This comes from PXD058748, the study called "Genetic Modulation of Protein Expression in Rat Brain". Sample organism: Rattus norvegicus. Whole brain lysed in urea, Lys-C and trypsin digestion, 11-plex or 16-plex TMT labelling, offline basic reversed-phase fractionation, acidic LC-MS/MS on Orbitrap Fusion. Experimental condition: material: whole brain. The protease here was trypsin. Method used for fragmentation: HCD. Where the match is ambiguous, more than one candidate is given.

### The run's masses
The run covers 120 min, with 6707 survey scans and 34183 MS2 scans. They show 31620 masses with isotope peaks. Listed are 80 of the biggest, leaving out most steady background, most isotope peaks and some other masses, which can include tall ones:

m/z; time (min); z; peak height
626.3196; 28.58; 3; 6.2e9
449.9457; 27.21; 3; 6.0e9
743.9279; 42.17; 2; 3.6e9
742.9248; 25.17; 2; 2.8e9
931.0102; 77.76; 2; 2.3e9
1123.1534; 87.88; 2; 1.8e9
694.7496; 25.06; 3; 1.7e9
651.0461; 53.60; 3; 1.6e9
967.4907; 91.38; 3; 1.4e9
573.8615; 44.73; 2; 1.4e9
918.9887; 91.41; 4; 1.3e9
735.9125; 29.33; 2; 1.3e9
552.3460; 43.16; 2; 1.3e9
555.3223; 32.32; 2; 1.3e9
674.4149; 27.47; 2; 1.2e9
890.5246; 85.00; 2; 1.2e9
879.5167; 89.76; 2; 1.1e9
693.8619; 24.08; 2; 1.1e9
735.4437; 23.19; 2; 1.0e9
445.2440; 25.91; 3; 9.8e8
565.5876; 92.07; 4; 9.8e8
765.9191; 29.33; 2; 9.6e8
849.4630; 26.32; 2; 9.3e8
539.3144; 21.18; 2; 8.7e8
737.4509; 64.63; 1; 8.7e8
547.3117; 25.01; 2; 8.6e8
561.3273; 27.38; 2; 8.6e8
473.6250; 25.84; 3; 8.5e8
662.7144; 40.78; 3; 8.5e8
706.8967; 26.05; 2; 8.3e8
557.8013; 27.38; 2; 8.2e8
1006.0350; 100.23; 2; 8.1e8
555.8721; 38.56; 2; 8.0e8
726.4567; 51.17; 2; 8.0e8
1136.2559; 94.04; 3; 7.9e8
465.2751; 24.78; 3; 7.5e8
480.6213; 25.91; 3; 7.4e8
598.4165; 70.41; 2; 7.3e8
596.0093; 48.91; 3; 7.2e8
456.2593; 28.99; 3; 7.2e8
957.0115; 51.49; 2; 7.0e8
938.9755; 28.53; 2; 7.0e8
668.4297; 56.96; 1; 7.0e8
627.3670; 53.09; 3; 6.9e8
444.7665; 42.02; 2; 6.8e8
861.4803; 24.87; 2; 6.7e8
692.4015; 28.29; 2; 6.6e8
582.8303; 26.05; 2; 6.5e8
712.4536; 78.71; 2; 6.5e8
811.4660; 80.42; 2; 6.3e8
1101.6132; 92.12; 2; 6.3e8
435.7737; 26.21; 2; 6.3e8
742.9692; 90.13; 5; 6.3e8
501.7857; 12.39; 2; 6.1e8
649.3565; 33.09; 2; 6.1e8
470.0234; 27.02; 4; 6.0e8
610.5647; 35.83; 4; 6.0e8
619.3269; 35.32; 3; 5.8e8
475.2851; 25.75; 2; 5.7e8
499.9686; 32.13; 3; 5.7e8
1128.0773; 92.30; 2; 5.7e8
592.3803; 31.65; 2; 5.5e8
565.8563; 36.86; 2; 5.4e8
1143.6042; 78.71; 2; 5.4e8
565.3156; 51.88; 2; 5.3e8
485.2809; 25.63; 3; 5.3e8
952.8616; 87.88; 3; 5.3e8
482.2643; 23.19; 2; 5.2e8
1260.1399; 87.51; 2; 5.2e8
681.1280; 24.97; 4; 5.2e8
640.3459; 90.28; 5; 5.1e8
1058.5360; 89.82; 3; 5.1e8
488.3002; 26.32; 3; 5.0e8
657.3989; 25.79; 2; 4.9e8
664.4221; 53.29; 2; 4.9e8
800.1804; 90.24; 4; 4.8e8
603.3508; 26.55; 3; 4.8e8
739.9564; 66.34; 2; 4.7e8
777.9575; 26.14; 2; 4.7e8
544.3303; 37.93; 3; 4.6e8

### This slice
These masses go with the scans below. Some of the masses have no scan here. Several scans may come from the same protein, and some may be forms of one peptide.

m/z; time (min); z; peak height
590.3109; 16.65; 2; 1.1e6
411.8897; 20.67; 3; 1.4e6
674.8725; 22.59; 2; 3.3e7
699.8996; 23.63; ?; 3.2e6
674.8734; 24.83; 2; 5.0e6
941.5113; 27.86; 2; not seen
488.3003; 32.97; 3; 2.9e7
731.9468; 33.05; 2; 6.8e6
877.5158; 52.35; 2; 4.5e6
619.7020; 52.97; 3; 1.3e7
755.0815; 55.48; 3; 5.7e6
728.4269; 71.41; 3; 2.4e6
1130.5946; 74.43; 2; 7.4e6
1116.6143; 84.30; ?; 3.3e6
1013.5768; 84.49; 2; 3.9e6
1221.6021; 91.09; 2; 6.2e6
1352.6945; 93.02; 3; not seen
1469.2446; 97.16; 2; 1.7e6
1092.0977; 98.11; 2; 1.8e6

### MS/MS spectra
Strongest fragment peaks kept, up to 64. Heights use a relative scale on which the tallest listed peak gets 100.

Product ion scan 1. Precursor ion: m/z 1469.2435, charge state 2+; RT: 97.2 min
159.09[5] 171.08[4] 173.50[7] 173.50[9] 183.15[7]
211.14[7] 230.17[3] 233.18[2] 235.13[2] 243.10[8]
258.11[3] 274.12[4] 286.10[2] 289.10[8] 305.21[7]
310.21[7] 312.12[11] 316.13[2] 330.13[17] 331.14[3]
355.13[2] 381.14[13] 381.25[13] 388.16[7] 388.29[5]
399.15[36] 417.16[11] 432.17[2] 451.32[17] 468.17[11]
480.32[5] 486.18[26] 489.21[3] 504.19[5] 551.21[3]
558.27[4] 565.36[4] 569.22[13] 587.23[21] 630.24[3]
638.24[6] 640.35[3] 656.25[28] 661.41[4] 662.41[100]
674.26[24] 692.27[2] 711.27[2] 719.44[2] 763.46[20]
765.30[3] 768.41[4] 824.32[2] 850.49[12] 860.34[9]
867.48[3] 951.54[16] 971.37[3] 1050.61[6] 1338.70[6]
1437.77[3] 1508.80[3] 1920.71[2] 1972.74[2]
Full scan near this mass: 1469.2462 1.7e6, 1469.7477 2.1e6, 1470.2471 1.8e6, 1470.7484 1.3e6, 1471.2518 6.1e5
Plausible peptides:
1) [+42.0106]-AESSSTSWELPLVAVC[+57.0215]QVTSTPNK[+304.2071] (confident)
Identified fragments: y1 = 451.32, y2 = 565.36, y3 = 662.41, y4 = 763.46, y5 = 850.49, y6 = 951.54, y7 = 1050.61, y9 = 1338.70, y10 = 1437.77, y11 = 1508.80, b2 = 243.10, b3 = 330.13, b4 = 417.16, b5 = 504.19, b7 = 692.27, b3-H2O = 312.12, b4-H2O = 399.15, b5-H2O = 486.18, b6-H2O = 587.23, b7-H2O = 674.26, b8-H2O = 860.34, internal LP-CO = 183.15, internal LP = 211.14, internal SW = 274.12, internal C[+57.0215]Q = 289.10, internal PLV = 310.21, internal WE = 316.13, internal AVC[+57.0215] = 331.14, internal PLVA = 381.25, internal VC[+57.0215]Q = 388.16, internal PLVAV = 480.32, internal C[+57.0215]QVT = 489.21, internal PLVAVC[+57.0215] = 640.35, Imm-W = 159.09, intact tag = 305.21

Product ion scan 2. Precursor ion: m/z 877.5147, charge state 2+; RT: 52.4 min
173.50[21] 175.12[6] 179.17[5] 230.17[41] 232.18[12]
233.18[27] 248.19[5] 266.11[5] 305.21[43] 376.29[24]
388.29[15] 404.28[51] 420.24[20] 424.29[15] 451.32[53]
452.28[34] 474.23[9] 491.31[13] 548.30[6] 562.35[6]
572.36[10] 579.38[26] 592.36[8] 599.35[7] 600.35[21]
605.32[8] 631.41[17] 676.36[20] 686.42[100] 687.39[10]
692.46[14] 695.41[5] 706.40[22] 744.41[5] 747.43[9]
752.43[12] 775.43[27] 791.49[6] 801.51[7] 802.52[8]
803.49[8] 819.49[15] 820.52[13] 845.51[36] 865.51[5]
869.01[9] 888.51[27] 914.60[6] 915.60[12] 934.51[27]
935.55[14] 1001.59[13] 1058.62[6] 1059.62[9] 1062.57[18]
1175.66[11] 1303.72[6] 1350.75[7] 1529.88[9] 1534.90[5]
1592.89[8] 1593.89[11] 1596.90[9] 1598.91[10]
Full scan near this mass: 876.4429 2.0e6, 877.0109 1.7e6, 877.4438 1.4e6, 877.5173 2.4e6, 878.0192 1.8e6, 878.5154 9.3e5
Plausible peptides:
1) [+304.2071]-VSTNIDQLQK[+304.2071] (confident)
Identified fragments: y1 = 451.32, y2 = 579.38, y3 = 692.46, y4 = 820.52, y5 = 935.55, y9 = 1350.75, b1 = 404.28, b2 = 491.31, b3 = 592.36, b4 = 706.40, b5 = 819.49, b6 = 934.51, b7 = 1062.57, b8 = 1175.66, b9 = 1303.72, y2-NH3 = 562.35, y4-NH3 = 803.49, a1 = 376.29, a5 = 791.49, prec-NH3++ = 869.01, intact tag = 305.21
Likely co-fragmented peptide: [+304.2071]-DQGAVLLGPM[+15.9949]K[+304.2071] (2+, m/z 877.01): b2 = 548.30, b3 = 605.32, b4 = 676.36, y3 = 695.41, y4 = 752.43, b5 = 775.43, y5 = 865.51, b6 = 888.51, b7 = 1001.59, b8 = 1058.62

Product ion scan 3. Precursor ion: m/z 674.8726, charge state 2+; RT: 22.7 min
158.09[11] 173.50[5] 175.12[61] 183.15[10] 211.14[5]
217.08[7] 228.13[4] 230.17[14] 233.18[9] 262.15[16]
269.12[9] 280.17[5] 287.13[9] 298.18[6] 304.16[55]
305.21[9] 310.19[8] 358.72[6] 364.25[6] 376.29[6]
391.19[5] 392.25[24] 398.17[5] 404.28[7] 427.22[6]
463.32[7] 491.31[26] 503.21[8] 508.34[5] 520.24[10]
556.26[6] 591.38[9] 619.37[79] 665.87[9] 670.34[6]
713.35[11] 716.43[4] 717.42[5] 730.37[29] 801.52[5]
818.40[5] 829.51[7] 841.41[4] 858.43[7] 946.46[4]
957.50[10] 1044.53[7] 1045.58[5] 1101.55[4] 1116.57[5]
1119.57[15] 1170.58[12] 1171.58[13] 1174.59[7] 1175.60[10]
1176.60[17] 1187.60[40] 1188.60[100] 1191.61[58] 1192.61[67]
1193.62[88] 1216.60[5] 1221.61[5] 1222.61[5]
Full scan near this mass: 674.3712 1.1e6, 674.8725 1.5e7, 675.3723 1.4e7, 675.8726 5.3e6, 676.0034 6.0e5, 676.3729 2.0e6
Plausible peptides:
1) [+304.2071]-SVQPISEER (confident)
Identified fragments: y1 = 175.12, y2 = 304.16, y4 = 520.24, y6 = 730.37, y7 = 858.43, y8 = 957.50, b1 = 392.25, b2 = 491.31, b3 = 619.37, b4 = 716.43, b5 = 829.51, b7 = 1045.58, y1-NH3 = 158.09, y2-NH3 = 287.13, y4-NH3 = 503.21, y6-NH3 = 713.35, y7-NH3 = 841.41, a1 = 364.25, a2 = 463.32, a3 = 591.38, a5 = 801.52, prec-H2O++ = 665.87, internal PIS-H2O = 280.17, internal PIS = 298.18, internal PISE = 427.22, internal PISEE = 556.26, intact tag = 305.21
Likely co-fragmented peptide: [+304.2071]-VQGGALEESR (2+, m/z 675.37): y2 = 262.15, y3 = 391.19, b5 = 717.42, y8 = 818.40, y9 = 946.46

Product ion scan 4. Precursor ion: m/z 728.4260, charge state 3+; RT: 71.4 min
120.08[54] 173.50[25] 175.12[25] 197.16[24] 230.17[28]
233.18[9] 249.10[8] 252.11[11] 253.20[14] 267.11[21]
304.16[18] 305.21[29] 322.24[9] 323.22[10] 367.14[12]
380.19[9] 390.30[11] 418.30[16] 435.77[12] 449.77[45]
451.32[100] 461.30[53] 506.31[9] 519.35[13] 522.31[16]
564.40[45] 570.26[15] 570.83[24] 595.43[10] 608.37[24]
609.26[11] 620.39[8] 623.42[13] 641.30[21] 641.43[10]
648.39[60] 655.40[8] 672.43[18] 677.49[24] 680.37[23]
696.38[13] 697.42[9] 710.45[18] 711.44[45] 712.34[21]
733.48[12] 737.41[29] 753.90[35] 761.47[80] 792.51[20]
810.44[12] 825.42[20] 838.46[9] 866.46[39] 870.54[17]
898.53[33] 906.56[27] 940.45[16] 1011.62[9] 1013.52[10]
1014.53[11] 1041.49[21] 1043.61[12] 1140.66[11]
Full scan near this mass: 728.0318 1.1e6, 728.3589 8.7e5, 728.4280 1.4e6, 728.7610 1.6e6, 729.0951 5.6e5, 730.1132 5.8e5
Plausible peptides:
1) [+304.2071]-LTELHLEHNDLIK[+304.2071] (confident)
Identified fragments: y1 = 451.32, y2 = 564.40, y3 = 677.49, y4 = 792.51, y5 = 906.56, y6 = 1043.61, y6++ = 522.31, b1 = 418.30, b2 = 519.35, b3 = 648.39, b4 = 761.47, b5 = 898.53, b5++ = 449.77, b6 = 1011.62, b6++ = 506.31, b7 = 1140.66, b7++ = 570.83, b9++ = 696.38, b10++ = 753.90, b11++ = 810.44, a1 = 390.30, a3 = 620.39, a4 = 733.48, a5 = 870.54, internal EH-H2O = 249.10, internal HN = 252.11, internal EH = 267.11, internal HND = 367.14, internal ELH = 380.19, intact tag = 305.21

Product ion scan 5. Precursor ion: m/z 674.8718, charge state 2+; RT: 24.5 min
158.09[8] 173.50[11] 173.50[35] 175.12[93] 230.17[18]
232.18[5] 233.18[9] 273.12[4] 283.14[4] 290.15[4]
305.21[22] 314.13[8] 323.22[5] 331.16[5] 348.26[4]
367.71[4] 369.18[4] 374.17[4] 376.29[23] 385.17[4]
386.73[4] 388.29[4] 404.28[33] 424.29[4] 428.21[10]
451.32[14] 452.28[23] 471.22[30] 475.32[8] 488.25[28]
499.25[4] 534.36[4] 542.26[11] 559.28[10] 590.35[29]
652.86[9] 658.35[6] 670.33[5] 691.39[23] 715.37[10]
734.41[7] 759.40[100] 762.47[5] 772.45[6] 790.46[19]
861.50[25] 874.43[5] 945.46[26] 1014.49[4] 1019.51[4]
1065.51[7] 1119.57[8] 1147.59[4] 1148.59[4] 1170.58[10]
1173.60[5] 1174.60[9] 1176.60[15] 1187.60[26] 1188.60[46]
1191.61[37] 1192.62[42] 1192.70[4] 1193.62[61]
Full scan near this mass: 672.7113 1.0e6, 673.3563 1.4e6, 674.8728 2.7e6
Plausible peptides:
1) [+304.2071]-VADTVAPTDR (confident)
Identified fragments: y1 = 175.12, y2 = 290.15, y4 = 488.25, y5 = 559.28, y6 = 658.35, y7 = 759.40, y8 = 874.43, y9 = 945.46, b1 = 404.28, b2 = 475.32, b3 = 590.35, b4 = 691.39, b5 = 790.46, b6 = 861.50, y1-NH3 = 158.09, y2-NH3 = 273.12, y3-NH3 = 374.17, y4-NH3 = 471.22, y5-NH3 = 542.26, b5-H2O = 772.45, a1 = 376.29, a5 = 762.47, internal PTD = 314.13, internal APTD = 385.17, intact tag = 305.21

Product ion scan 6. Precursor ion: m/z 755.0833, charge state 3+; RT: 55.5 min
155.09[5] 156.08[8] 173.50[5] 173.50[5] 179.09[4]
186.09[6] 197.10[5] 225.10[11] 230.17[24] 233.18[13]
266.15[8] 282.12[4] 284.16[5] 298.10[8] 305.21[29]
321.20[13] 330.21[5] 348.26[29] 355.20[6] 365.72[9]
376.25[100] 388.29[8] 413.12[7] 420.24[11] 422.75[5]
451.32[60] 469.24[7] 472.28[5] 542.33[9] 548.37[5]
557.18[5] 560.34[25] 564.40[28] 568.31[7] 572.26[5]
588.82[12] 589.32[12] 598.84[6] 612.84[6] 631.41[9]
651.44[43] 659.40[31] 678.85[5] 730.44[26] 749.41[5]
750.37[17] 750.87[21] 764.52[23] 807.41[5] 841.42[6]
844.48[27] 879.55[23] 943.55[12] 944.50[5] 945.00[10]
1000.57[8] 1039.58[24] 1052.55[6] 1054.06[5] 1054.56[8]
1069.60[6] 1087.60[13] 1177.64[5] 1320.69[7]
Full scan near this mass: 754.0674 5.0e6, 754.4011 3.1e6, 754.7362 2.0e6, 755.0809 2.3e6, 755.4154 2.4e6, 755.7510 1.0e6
Plausible peptides:
1) [+304.2071]-APSVANVGSHC[+57.0215]DLSLK[+304.2071] (confident)
Identified fragments: y1 = 451.32, y2 = 564.40, y3 = 651.44, y4 = 764.52, y5 = 879.55, y6 = 1039.58, y7++ = 588.82, y9 = 1320.69, y15++ = 944.50, b1 = 376.25, b3 = 560.34, b4 = 659.40, b5 = 730.44, b6 = 844.48, b7 = 943.55, b8 = 1000.57, b9 = 1087.60, b10++ = 612.84, b12++ = 750.37, b3-H2O = 542.33, b9-H2O = 1069.60, b14-H2O++ = 841.42, a1 = 348.26, a4 = 631.41, prec-NH3+++ = 749.41, internal AN = 186.09, internal SH-CO = 197.10, internal SH = 225.10, internal PSV-H2O = 266.15, internal GSH = 282.12, internal PSV = 284.16, internal HC[+57.0215] = 298.10, internal PSVA = 355.20, internal HC[+57.0215]D = 413.12, internal PSVAN = 469.24, internal PSVANV = 568.31, intact tag = 305.21, y7++ M+1 = 589.32, b12++ M+1 = 750.87, y15++ M+1 = 945.00

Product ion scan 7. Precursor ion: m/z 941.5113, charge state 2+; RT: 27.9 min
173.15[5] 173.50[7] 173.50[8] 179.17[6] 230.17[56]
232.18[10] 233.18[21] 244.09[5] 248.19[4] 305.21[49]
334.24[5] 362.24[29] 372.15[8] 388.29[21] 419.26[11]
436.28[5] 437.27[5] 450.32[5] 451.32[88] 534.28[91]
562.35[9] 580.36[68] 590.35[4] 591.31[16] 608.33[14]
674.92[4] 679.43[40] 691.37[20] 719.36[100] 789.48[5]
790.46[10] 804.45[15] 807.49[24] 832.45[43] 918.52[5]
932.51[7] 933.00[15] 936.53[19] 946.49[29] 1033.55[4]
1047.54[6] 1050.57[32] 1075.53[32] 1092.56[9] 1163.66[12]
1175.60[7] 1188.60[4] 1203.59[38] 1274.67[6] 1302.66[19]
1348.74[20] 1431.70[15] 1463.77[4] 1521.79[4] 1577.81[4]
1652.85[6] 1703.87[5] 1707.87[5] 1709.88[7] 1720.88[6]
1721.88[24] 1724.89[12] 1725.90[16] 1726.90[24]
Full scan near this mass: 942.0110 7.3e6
Plausible peptides:
1) [+304.2071]-GGDGQINEQVEK[+304.2071] (confident)
Identified fragments: y1 = 451.32, y2 = 580.36, y3 = 679.43, y4 = 807.49, y5 = 936.53, y6 = 1050.57, y7 = 1163.66, y9 = 1348.74, y10 = 1463.77, b1 = 362.24, b2 = 419.26, b3 = 534.28, b4 = 591.31, b5 = 719.36, b6 = 832.45, b7 = 946.49, b8 = 1075.53, b9 = 1203.59, b10 = 1302.66, b11 = 1431.70, y2-H2O = 562.35, y4-H2O = 789.48, y4-NH3 = 790.46, y5-H2O = 918.52, y6-NH3 = 1033.55, a1 = 334.24, a5 = 691.37, a6 = 804.45, a8 = 1047.54, a9 = 1175.60, a10 = 1274.67, prec-H2O++ = 932.51, prec-NH3++ = 933.00, internal NE = 244.09, internal NEQ = 372.15, intact tag = 305.21

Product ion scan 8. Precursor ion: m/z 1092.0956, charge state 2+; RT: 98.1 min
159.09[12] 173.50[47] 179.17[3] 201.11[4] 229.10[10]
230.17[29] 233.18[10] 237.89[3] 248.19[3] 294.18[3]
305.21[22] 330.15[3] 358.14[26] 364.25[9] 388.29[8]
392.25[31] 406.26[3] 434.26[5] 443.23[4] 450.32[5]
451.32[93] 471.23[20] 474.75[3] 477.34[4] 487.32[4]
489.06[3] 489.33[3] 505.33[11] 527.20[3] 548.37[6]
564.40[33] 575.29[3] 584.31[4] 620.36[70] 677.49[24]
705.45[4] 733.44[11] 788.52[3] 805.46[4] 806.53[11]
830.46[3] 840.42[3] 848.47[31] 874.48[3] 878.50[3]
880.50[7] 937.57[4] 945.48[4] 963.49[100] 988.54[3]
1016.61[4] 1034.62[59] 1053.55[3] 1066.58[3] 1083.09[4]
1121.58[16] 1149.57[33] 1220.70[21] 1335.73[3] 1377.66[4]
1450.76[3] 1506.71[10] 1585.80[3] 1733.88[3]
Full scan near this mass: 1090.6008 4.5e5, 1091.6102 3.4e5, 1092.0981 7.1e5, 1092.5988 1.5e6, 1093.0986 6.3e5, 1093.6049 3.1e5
Plausible peptides:
1) [+304.2071]-SLDLDDWPMELIK[+304.2071] (confident)
Identified fragments: y1 = 451.32, y2 = 564.40, y3 = 677.49, y4 = 806.53, y5 = 937.57, y6 = 1034.62, y7 = 1220.70, y8 = 1335.73, y9 = 1450.76, b1 = 392.25, b2 = 505.33, b3 = 620.36, b4 = 733.44, b5 = 848.47, b6 = 963.49, b7 = 1149.57, b9 = 1377.66, b10 = 1506.71, y4-H2O = 788.52, y6-H2O = 1016.61, b2-H2O = 487.32, b5-H2O = 830.46, b6-H2O = 945.48, a1 = 364.25, a2 = 477.34, a4 = 705.45, a7 = 1121.58, prec-H2O++ = 1083.09, internal PM-CO = 201.11, internal PM = 229.10, internal PME = 358.14, internal PMEL = 471.23, internal PMELI = 584.31, Imm-W = 159.09, intact tag = 305.21

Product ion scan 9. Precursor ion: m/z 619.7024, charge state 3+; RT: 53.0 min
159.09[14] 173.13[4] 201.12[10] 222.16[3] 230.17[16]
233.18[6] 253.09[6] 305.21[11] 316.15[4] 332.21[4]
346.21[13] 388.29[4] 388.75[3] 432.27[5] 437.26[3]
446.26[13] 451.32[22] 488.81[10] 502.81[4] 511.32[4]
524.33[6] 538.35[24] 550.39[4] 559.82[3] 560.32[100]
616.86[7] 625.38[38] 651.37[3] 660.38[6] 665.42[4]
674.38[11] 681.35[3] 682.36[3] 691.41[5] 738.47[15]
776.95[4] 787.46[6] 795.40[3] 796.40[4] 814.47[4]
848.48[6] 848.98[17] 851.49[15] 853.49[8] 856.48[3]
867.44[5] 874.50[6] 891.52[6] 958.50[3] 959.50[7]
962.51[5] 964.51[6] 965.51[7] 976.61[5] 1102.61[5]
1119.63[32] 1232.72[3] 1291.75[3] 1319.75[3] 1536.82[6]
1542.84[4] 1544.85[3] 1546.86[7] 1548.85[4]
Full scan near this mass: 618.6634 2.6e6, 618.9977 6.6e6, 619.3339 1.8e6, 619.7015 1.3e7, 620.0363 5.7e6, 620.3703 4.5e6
Plausible peptides:
1) [+304.2071]-RTELSIDISSK[+304.2071] (confident)
Identified fragments: y1 = 451.32, y2 = 538.35, y3 = 625.38, y4 = 738.47, y5 = 853.49, b3 = 691.41, b3++ = 346.21, b5 = 891.52, b5++ = 446.26, b6++ = 502.81, b7 = 1119.63, b7++ = 560.32, b8 = 1232.72, b8++ = 616.86, b9 = 1319.75, b9++ = 660.38, b3-NH3 = 674.38, b4-NH3 = 787.46, b5-NH3 = 874.50, b5-H2O++ = 437.26, b7-NH3 = 1102.61, b9-H2O++ = 651.37, a9 = 1291.75, internal LS-CO = 173.13, internal LS = 201.12, internal SID = 316.15, intact tag = 305.21

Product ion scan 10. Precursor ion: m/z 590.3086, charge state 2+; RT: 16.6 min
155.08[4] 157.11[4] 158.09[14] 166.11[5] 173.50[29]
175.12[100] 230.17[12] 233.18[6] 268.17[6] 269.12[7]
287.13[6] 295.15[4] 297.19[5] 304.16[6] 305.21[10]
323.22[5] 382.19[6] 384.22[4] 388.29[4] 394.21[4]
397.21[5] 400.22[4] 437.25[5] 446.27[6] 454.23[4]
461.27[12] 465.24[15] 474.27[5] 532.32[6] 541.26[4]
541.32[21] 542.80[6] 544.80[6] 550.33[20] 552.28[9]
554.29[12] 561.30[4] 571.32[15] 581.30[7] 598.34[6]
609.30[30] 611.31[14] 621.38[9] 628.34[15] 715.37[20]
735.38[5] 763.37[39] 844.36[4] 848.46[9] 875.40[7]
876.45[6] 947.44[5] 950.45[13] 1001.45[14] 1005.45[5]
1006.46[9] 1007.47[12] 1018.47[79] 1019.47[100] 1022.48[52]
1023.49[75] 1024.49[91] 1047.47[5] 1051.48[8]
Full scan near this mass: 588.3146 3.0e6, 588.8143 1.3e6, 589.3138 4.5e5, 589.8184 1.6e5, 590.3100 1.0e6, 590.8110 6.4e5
Plausible peptides:
1) [+304.2071]-C[+57.0215]SGPGLER (confident)
Identified fragments: y1 = 175.12, y2 = 304.16, y4 = 474.27, y5 = 571.32, y6 = 628.34, y7 = 715.37, b1 = 465.24, b2 = 552.28, b3 = 609.30, b5 = 763.37, b6 = 876.45, y1-H2O = 157.11, y1-NH3 = 158.09, y2-NH3 = 287.13, y3-NH3 = 400.22, y5-NH3 = 554.29, y6-NH3 = 611.31, a1 = 437.25, a5 = 735.38, a6 = 848.46, prec-H2O++ = 581.30, internal PGL = 268.17, internal PGLE = 397.21, intact tag = 305.21

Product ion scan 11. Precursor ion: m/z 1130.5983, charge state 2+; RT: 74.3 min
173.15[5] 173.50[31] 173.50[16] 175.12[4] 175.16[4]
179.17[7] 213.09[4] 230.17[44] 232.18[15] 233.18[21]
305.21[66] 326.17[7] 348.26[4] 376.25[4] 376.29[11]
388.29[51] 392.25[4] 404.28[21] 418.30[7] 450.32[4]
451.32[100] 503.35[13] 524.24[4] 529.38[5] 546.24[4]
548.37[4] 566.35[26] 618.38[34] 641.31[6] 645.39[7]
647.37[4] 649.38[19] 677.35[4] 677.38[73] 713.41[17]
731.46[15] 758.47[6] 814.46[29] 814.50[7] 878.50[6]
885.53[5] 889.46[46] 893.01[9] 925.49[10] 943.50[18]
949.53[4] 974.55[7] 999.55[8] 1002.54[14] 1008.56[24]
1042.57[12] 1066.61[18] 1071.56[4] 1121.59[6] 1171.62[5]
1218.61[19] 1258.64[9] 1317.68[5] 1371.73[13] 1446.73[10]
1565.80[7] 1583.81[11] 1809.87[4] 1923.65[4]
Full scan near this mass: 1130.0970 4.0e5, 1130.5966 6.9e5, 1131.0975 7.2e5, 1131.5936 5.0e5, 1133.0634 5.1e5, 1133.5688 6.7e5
Plausible peptides:
1) [+42.0106]-SDK[+304.2071]PDLSEVETFDK[+304.2071] (confident)
Identified fragments: y1 = 451.32, y2 = 566.35, y3 = 713.41, y4 = 814.46, y5 = 943.50, y6 = 1042.57, y7 = 1171.62, y8 = 1258.64, y9 = 1371.73, y11 = 1583.81, y12++ = 1008.56, b3 = 677.38, b5 = 889.46, b6 = 1002.54, b8 = 1218.61, b9 = 1317.68, b10 = 1446.73, b13 = 1809.87, y5-H2O = 925.49, y11-H2O = 1565.80, y12-H2O++ = 999.55, b7-H2O = 1071.56, a3 = 649.38, a6 = 974.55, prec-H2O++ = 1121.59, internal PD = 213.09, internal PDL = 326.17, internal PDLSEV = 641.31, internal DK[+304.2071]P = 645.39, internal K[+304.2071]PDL = 758.47, intact tag = 305.21

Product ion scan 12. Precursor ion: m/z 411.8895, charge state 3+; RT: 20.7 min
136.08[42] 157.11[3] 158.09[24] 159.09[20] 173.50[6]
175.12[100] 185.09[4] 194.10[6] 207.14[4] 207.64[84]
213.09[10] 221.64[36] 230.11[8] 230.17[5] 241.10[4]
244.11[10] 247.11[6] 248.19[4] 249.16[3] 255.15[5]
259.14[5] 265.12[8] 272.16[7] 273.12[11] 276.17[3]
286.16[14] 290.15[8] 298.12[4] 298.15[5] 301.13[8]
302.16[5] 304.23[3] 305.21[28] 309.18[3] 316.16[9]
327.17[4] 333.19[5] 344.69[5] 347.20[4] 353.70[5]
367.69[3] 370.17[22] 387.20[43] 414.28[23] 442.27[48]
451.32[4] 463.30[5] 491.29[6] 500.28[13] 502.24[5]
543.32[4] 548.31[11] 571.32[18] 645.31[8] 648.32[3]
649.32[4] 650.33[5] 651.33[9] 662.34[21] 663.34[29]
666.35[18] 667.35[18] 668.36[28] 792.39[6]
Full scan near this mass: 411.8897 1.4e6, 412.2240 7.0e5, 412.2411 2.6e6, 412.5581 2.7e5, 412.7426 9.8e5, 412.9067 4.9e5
Plausible peptides:
1) [+304.2071]-HEYLPDR (confident)
Identified fragments: y1 = 175.12, y2 = 290.15, y3 = 387.20, y3++ = 194.10, y4 = 500.28, y6 = 792.39, b1 = 442.27, b1++ = 221.64, b2 = 571.32, b2++ = 286.16, b3++ = 367.69, y1-H2O = 157.11, y1-NH3 = 158.09, y2-NH3 = 273.12, y3-NH3 = 370.17, a1 = 414.28, a2 = 543.32, internal PD-CO = 185.09, internal PD = 213.09, Imm-Y = 136.08, intact tag = 305.21

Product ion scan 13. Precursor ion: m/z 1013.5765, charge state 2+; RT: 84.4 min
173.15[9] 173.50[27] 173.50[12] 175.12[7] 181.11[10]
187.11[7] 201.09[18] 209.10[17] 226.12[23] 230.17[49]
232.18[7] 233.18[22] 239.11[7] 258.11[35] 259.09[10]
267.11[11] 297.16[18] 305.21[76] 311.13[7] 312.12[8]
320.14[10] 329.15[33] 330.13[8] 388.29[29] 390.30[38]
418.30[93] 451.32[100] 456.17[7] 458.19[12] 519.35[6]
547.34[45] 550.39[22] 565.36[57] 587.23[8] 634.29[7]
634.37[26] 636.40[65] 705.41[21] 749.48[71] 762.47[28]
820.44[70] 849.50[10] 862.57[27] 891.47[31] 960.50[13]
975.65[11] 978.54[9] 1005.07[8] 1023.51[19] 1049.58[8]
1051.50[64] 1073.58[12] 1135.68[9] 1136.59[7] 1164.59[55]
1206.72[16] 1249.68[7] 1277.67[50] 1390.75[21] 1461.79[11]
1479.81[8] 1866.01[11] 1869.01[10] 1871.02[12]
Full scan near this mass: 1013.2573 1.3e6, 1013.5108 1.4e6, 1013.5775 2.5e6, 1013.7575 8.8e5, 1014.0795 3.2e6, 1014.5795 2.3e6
Plausible peptides:
1) [+304.2071]-IESADAC[+57.0215]LILANK[+304.2071] (confident)
Identified fragments: y1 = 451.32, y2 = 565.36, y3 = 636.40, y4 = 749.48, y5 = 862.57, y6 = 975.65, y7 = 1135.68, y8 = 1206.72, y11 = 1479.81, b1 = 418.30, b2 = 547.34, b3 = 634.37, b4 = 705.41, b5 = 820.44, b6 = 891.47, b7 = 1051.50, b8 = 1164.59, b9 = 1277.67, b10 = 1390.75, b11 = 1461.79, a1 = 390.30, a2 = 519.35, a7 = 1023.51, a8 = 1136.59, a9 = 1249.68, prec-NH3++ = 1005.07, internal ADA = 258.11, intact tag = 305.21

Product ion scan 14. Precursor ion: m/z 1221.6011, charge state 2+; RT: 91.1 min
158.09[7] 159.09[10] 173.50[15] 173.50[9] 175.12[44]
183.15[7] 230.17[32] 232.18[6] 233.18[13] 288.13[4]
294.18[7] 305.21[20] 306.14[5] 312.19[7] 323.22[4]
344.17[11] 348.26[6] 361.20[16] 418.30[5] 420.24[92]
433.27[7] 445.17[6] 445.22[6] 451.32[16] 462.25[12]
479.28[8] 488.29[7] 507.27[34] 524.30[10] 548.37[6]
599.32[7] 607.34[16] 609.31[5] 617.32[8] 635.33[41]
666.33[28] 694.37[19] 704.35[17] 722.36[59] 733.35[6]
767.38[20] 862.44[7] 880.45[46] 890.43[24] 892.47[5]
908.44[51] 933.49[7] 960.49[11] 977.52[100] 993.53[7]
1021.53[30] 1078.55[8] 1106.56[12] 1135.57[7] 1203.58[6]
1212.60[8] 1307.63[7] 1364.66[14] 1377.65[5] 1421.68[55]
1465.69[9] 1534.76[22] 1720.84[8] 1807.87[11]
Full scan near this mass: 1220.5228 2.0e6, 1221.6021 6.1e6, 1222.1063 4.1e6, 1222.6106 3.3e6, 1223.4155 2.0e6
Plausible peptides:
1) [+304.2071]-DSQSWIGGSNEPLTGFTWR (confident)
Identified fragments: y1 = 175.12, y2 = 361.20, y3 = 462.25, y4 = 609.31, y5 = 666.33, y6 = 767.38, y8 = 977.52, y9 = 1106.56, y11 = 1307.63, y12 = 1364.66, y13 = 1421.68, y14 = 1534.76, y15 = 1720.84, y16 = 1807.87, b1 = 420.24, b2 = 507.27, b3 = 635.33, b4 = 722.36, b5 = 908.44, b6 = 1021.53, b7 = 1078.55, b8 = 1135.57, b11 = 1465.69, y1-NH3 = 158.09, y2-NH3 = 344.17, y3-NH3 = 445.22, y8-NH3 = 960.49, y10-NH3 = 1203.58, b3-H2O = 617.32, b4-H2O = 704.35, b5-H2O = 890.43, a2 = 479.28, a3 = 607.34, a4 = 694.37, a5 = 880.45, a6 = 993.53, prec-H2O++ = 1212.60, internal TW = 288.13, internal PLT-H2O = 294.18, internal TGF = 306.14, internal PLT = 312.19, Imm-W = 159.09, intact tag = 305.21

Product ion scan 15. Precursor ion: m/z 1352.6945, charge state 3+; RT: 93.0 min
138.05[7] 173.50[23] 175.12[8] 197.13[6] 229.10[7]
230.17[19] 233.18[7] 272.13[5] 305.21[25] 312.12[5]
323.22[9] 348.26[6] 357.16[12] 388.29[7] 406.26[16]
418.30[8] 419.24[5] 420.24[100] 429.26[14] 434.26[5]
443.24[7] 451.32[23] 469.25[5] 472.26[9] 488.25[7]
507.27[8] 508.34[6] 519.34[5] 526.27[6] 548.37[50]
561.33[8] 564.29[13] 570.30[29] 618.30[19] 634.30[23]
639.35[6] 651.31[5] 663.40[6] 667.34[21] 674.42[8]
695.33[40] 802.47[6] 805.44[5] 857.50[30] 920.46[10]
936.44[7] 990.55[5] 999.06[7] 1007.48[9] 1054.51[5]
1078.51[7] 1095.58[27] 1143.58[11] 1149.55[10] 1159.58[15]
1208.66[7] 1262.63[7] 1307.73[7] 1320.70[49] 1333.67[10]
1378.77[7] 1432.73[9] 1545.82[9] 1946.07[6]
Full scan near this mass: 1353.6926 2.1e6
Plausible peptides:
1) [+304.2071]-QQLQSTFEGQEIPMTGIPMQPVYQYPPDPK[+304.2071] (probable)
Identified fragments: y1 = 451.32, y2 = 548.37, y3 = 663.40, y5 = 857.50, y5++ = 429.26, b2 = 561.33, b3 = 674.42, b4 = 802.47, b6 = 990.55, intact tag = 305.21

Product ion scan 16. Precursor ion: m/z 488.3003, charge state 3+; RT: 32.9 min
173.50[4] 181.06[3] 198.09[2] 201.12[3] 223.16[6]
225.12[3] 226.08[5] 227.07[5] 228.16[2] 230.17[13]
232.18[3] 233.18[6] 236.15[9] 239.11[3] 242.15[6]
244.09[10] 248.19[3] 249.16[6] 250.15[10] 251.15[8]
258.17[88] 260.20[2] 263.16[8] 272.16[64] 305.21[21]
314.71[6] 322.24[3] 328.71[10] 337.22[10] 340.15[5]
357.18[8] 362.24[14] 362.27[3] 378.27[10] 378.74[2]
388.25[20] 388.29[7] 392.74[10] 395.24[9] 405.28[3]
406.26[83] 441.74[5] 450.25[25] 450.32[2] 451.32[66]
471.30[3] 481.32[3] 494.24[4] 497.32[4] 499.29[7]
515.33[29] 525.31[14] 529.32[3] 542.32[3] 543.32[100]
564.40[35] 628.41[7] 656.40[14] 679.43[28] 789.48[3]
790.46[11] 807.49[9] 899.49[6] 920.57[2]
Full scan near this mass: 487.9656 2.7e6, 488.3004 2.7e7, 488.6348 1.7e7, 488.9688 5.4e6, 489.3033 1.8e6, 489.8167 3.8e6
Plausible peptides:
1) [+304.2071]-THLQDLK[+304.2071] (confident)
Identified fragments: y1 = 451.32, y2 = 564.40, y3 = 679.43, y4 = 807.49, y5 = 920.57, y6++ = 529.32, b1 = 406.26, b2 = 543.32, b2++ = 272.16, b3 = 656.40, b3++ = 328.71, b4++ = 392.74, b5 = 899.49, b5++ = 450.25, y4-H2O = 789.48, y4-NH3 = 790.46, y4-H2O++ = 395.24, b2-H2O = 525.31, b2-H2O++ = 263.16, b5-NH3++ = 441.74, a1 = 378.27, a2 = 515.33, a3 = 628.41, internal HL-CO = 223.16, internal LQ = 242.15, internal QD = 244.09, internal HL = 251.15, internal LQD = 357.18, internal HLQD = 494.24, intact tag = 305.21

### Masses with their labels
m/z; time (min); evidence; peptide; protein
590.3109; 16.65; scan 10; [+304.2071]-C[+57.0215]SGPGLER; Flna
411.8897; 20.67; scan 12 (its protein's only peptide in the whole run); [+304.2071]-HEYLPDR; Ank3 (rests on one peptide)
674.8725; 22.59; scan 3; [+304.2071]-SVQPISEER; Septin9
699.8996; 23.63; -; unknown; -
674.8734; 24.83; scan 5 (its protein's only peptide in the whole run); [+304.2071]-VADTVAPTDR; Lrfn3 (rests on one peptide)
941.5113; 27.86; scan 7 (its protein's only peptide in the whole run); [+304.2071]-GGDGQINEQVEK[+304.2071]; Pex14 (rests on one peptide)
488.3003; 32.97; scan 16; [+304.2071]-THLQDLK[+304.2071]; Septin3 (or a close relative)
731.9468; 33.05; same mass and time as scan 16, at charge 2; [+304.2071]-THLQDLK[+304.2071]; Septin3 (or a close relative)
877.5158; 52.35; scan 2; [+304.2071]-VSTNIDQLQK[+304.2071]; Apoa4
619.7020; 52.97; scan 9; [+304.2071]-RTELSIDISSK[+304.2071]; Septin9
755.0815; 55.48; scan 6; [+304.2071]-APSVANVGSHC[+57.0215]DLSLK[+304.2071]; Flna
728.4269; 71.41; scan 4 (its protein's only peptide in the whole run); [+304.2071]-LTELHLEHNDLIK[+304.2071]; Lrrtm1 (rests on one peptide)
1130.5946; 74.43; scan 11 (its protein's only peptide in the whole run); [+42.0106]-SDK[+304.2071]PDLSEVETFDK[+304.2071]; Tmsb15b2 (rests on one peptide)
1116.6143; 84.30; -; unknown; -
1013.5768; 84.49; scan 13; [+304.2071]-IESADAC[+57.0215]LILANK[+304.2071]; Kcnma1
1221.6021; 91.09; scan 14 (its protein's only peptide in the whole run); [+304.2071]-DSQSWIGGSNEPLTGFTWR; Atl2 (rests on one peptide)
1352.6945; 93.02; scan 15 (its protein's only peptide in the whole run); [+304.2071]-QQLQSTFEGQEIPMTGIPMQPVYQYPPDPK[+304.2071]; Shisa4 (rests on one peptide)
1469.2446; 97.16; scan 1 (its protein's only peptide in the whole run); [+42.0106]-AESSSTSWELPLVAVC[+57.0215]QVTSTPNK[+304.2071]; Nit1 (rests on one peptide)
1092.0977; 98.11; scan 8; [+304.2071]-SLDLDDWPMELIK[+304.2071]; Agap1

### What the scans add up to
- Scans 3 and 9: 2 peptides of Septin-9 (Septin9, Q9QZR6). These scans cover residues 89-99 and 307-315 of its 564 residues.
- Scans 6 and 10: 2 peptides of Filamin A (Flna, A0A8I5ZV49). These scans cover residues 1165-1172 and 2150-2165 of its 2647 residues.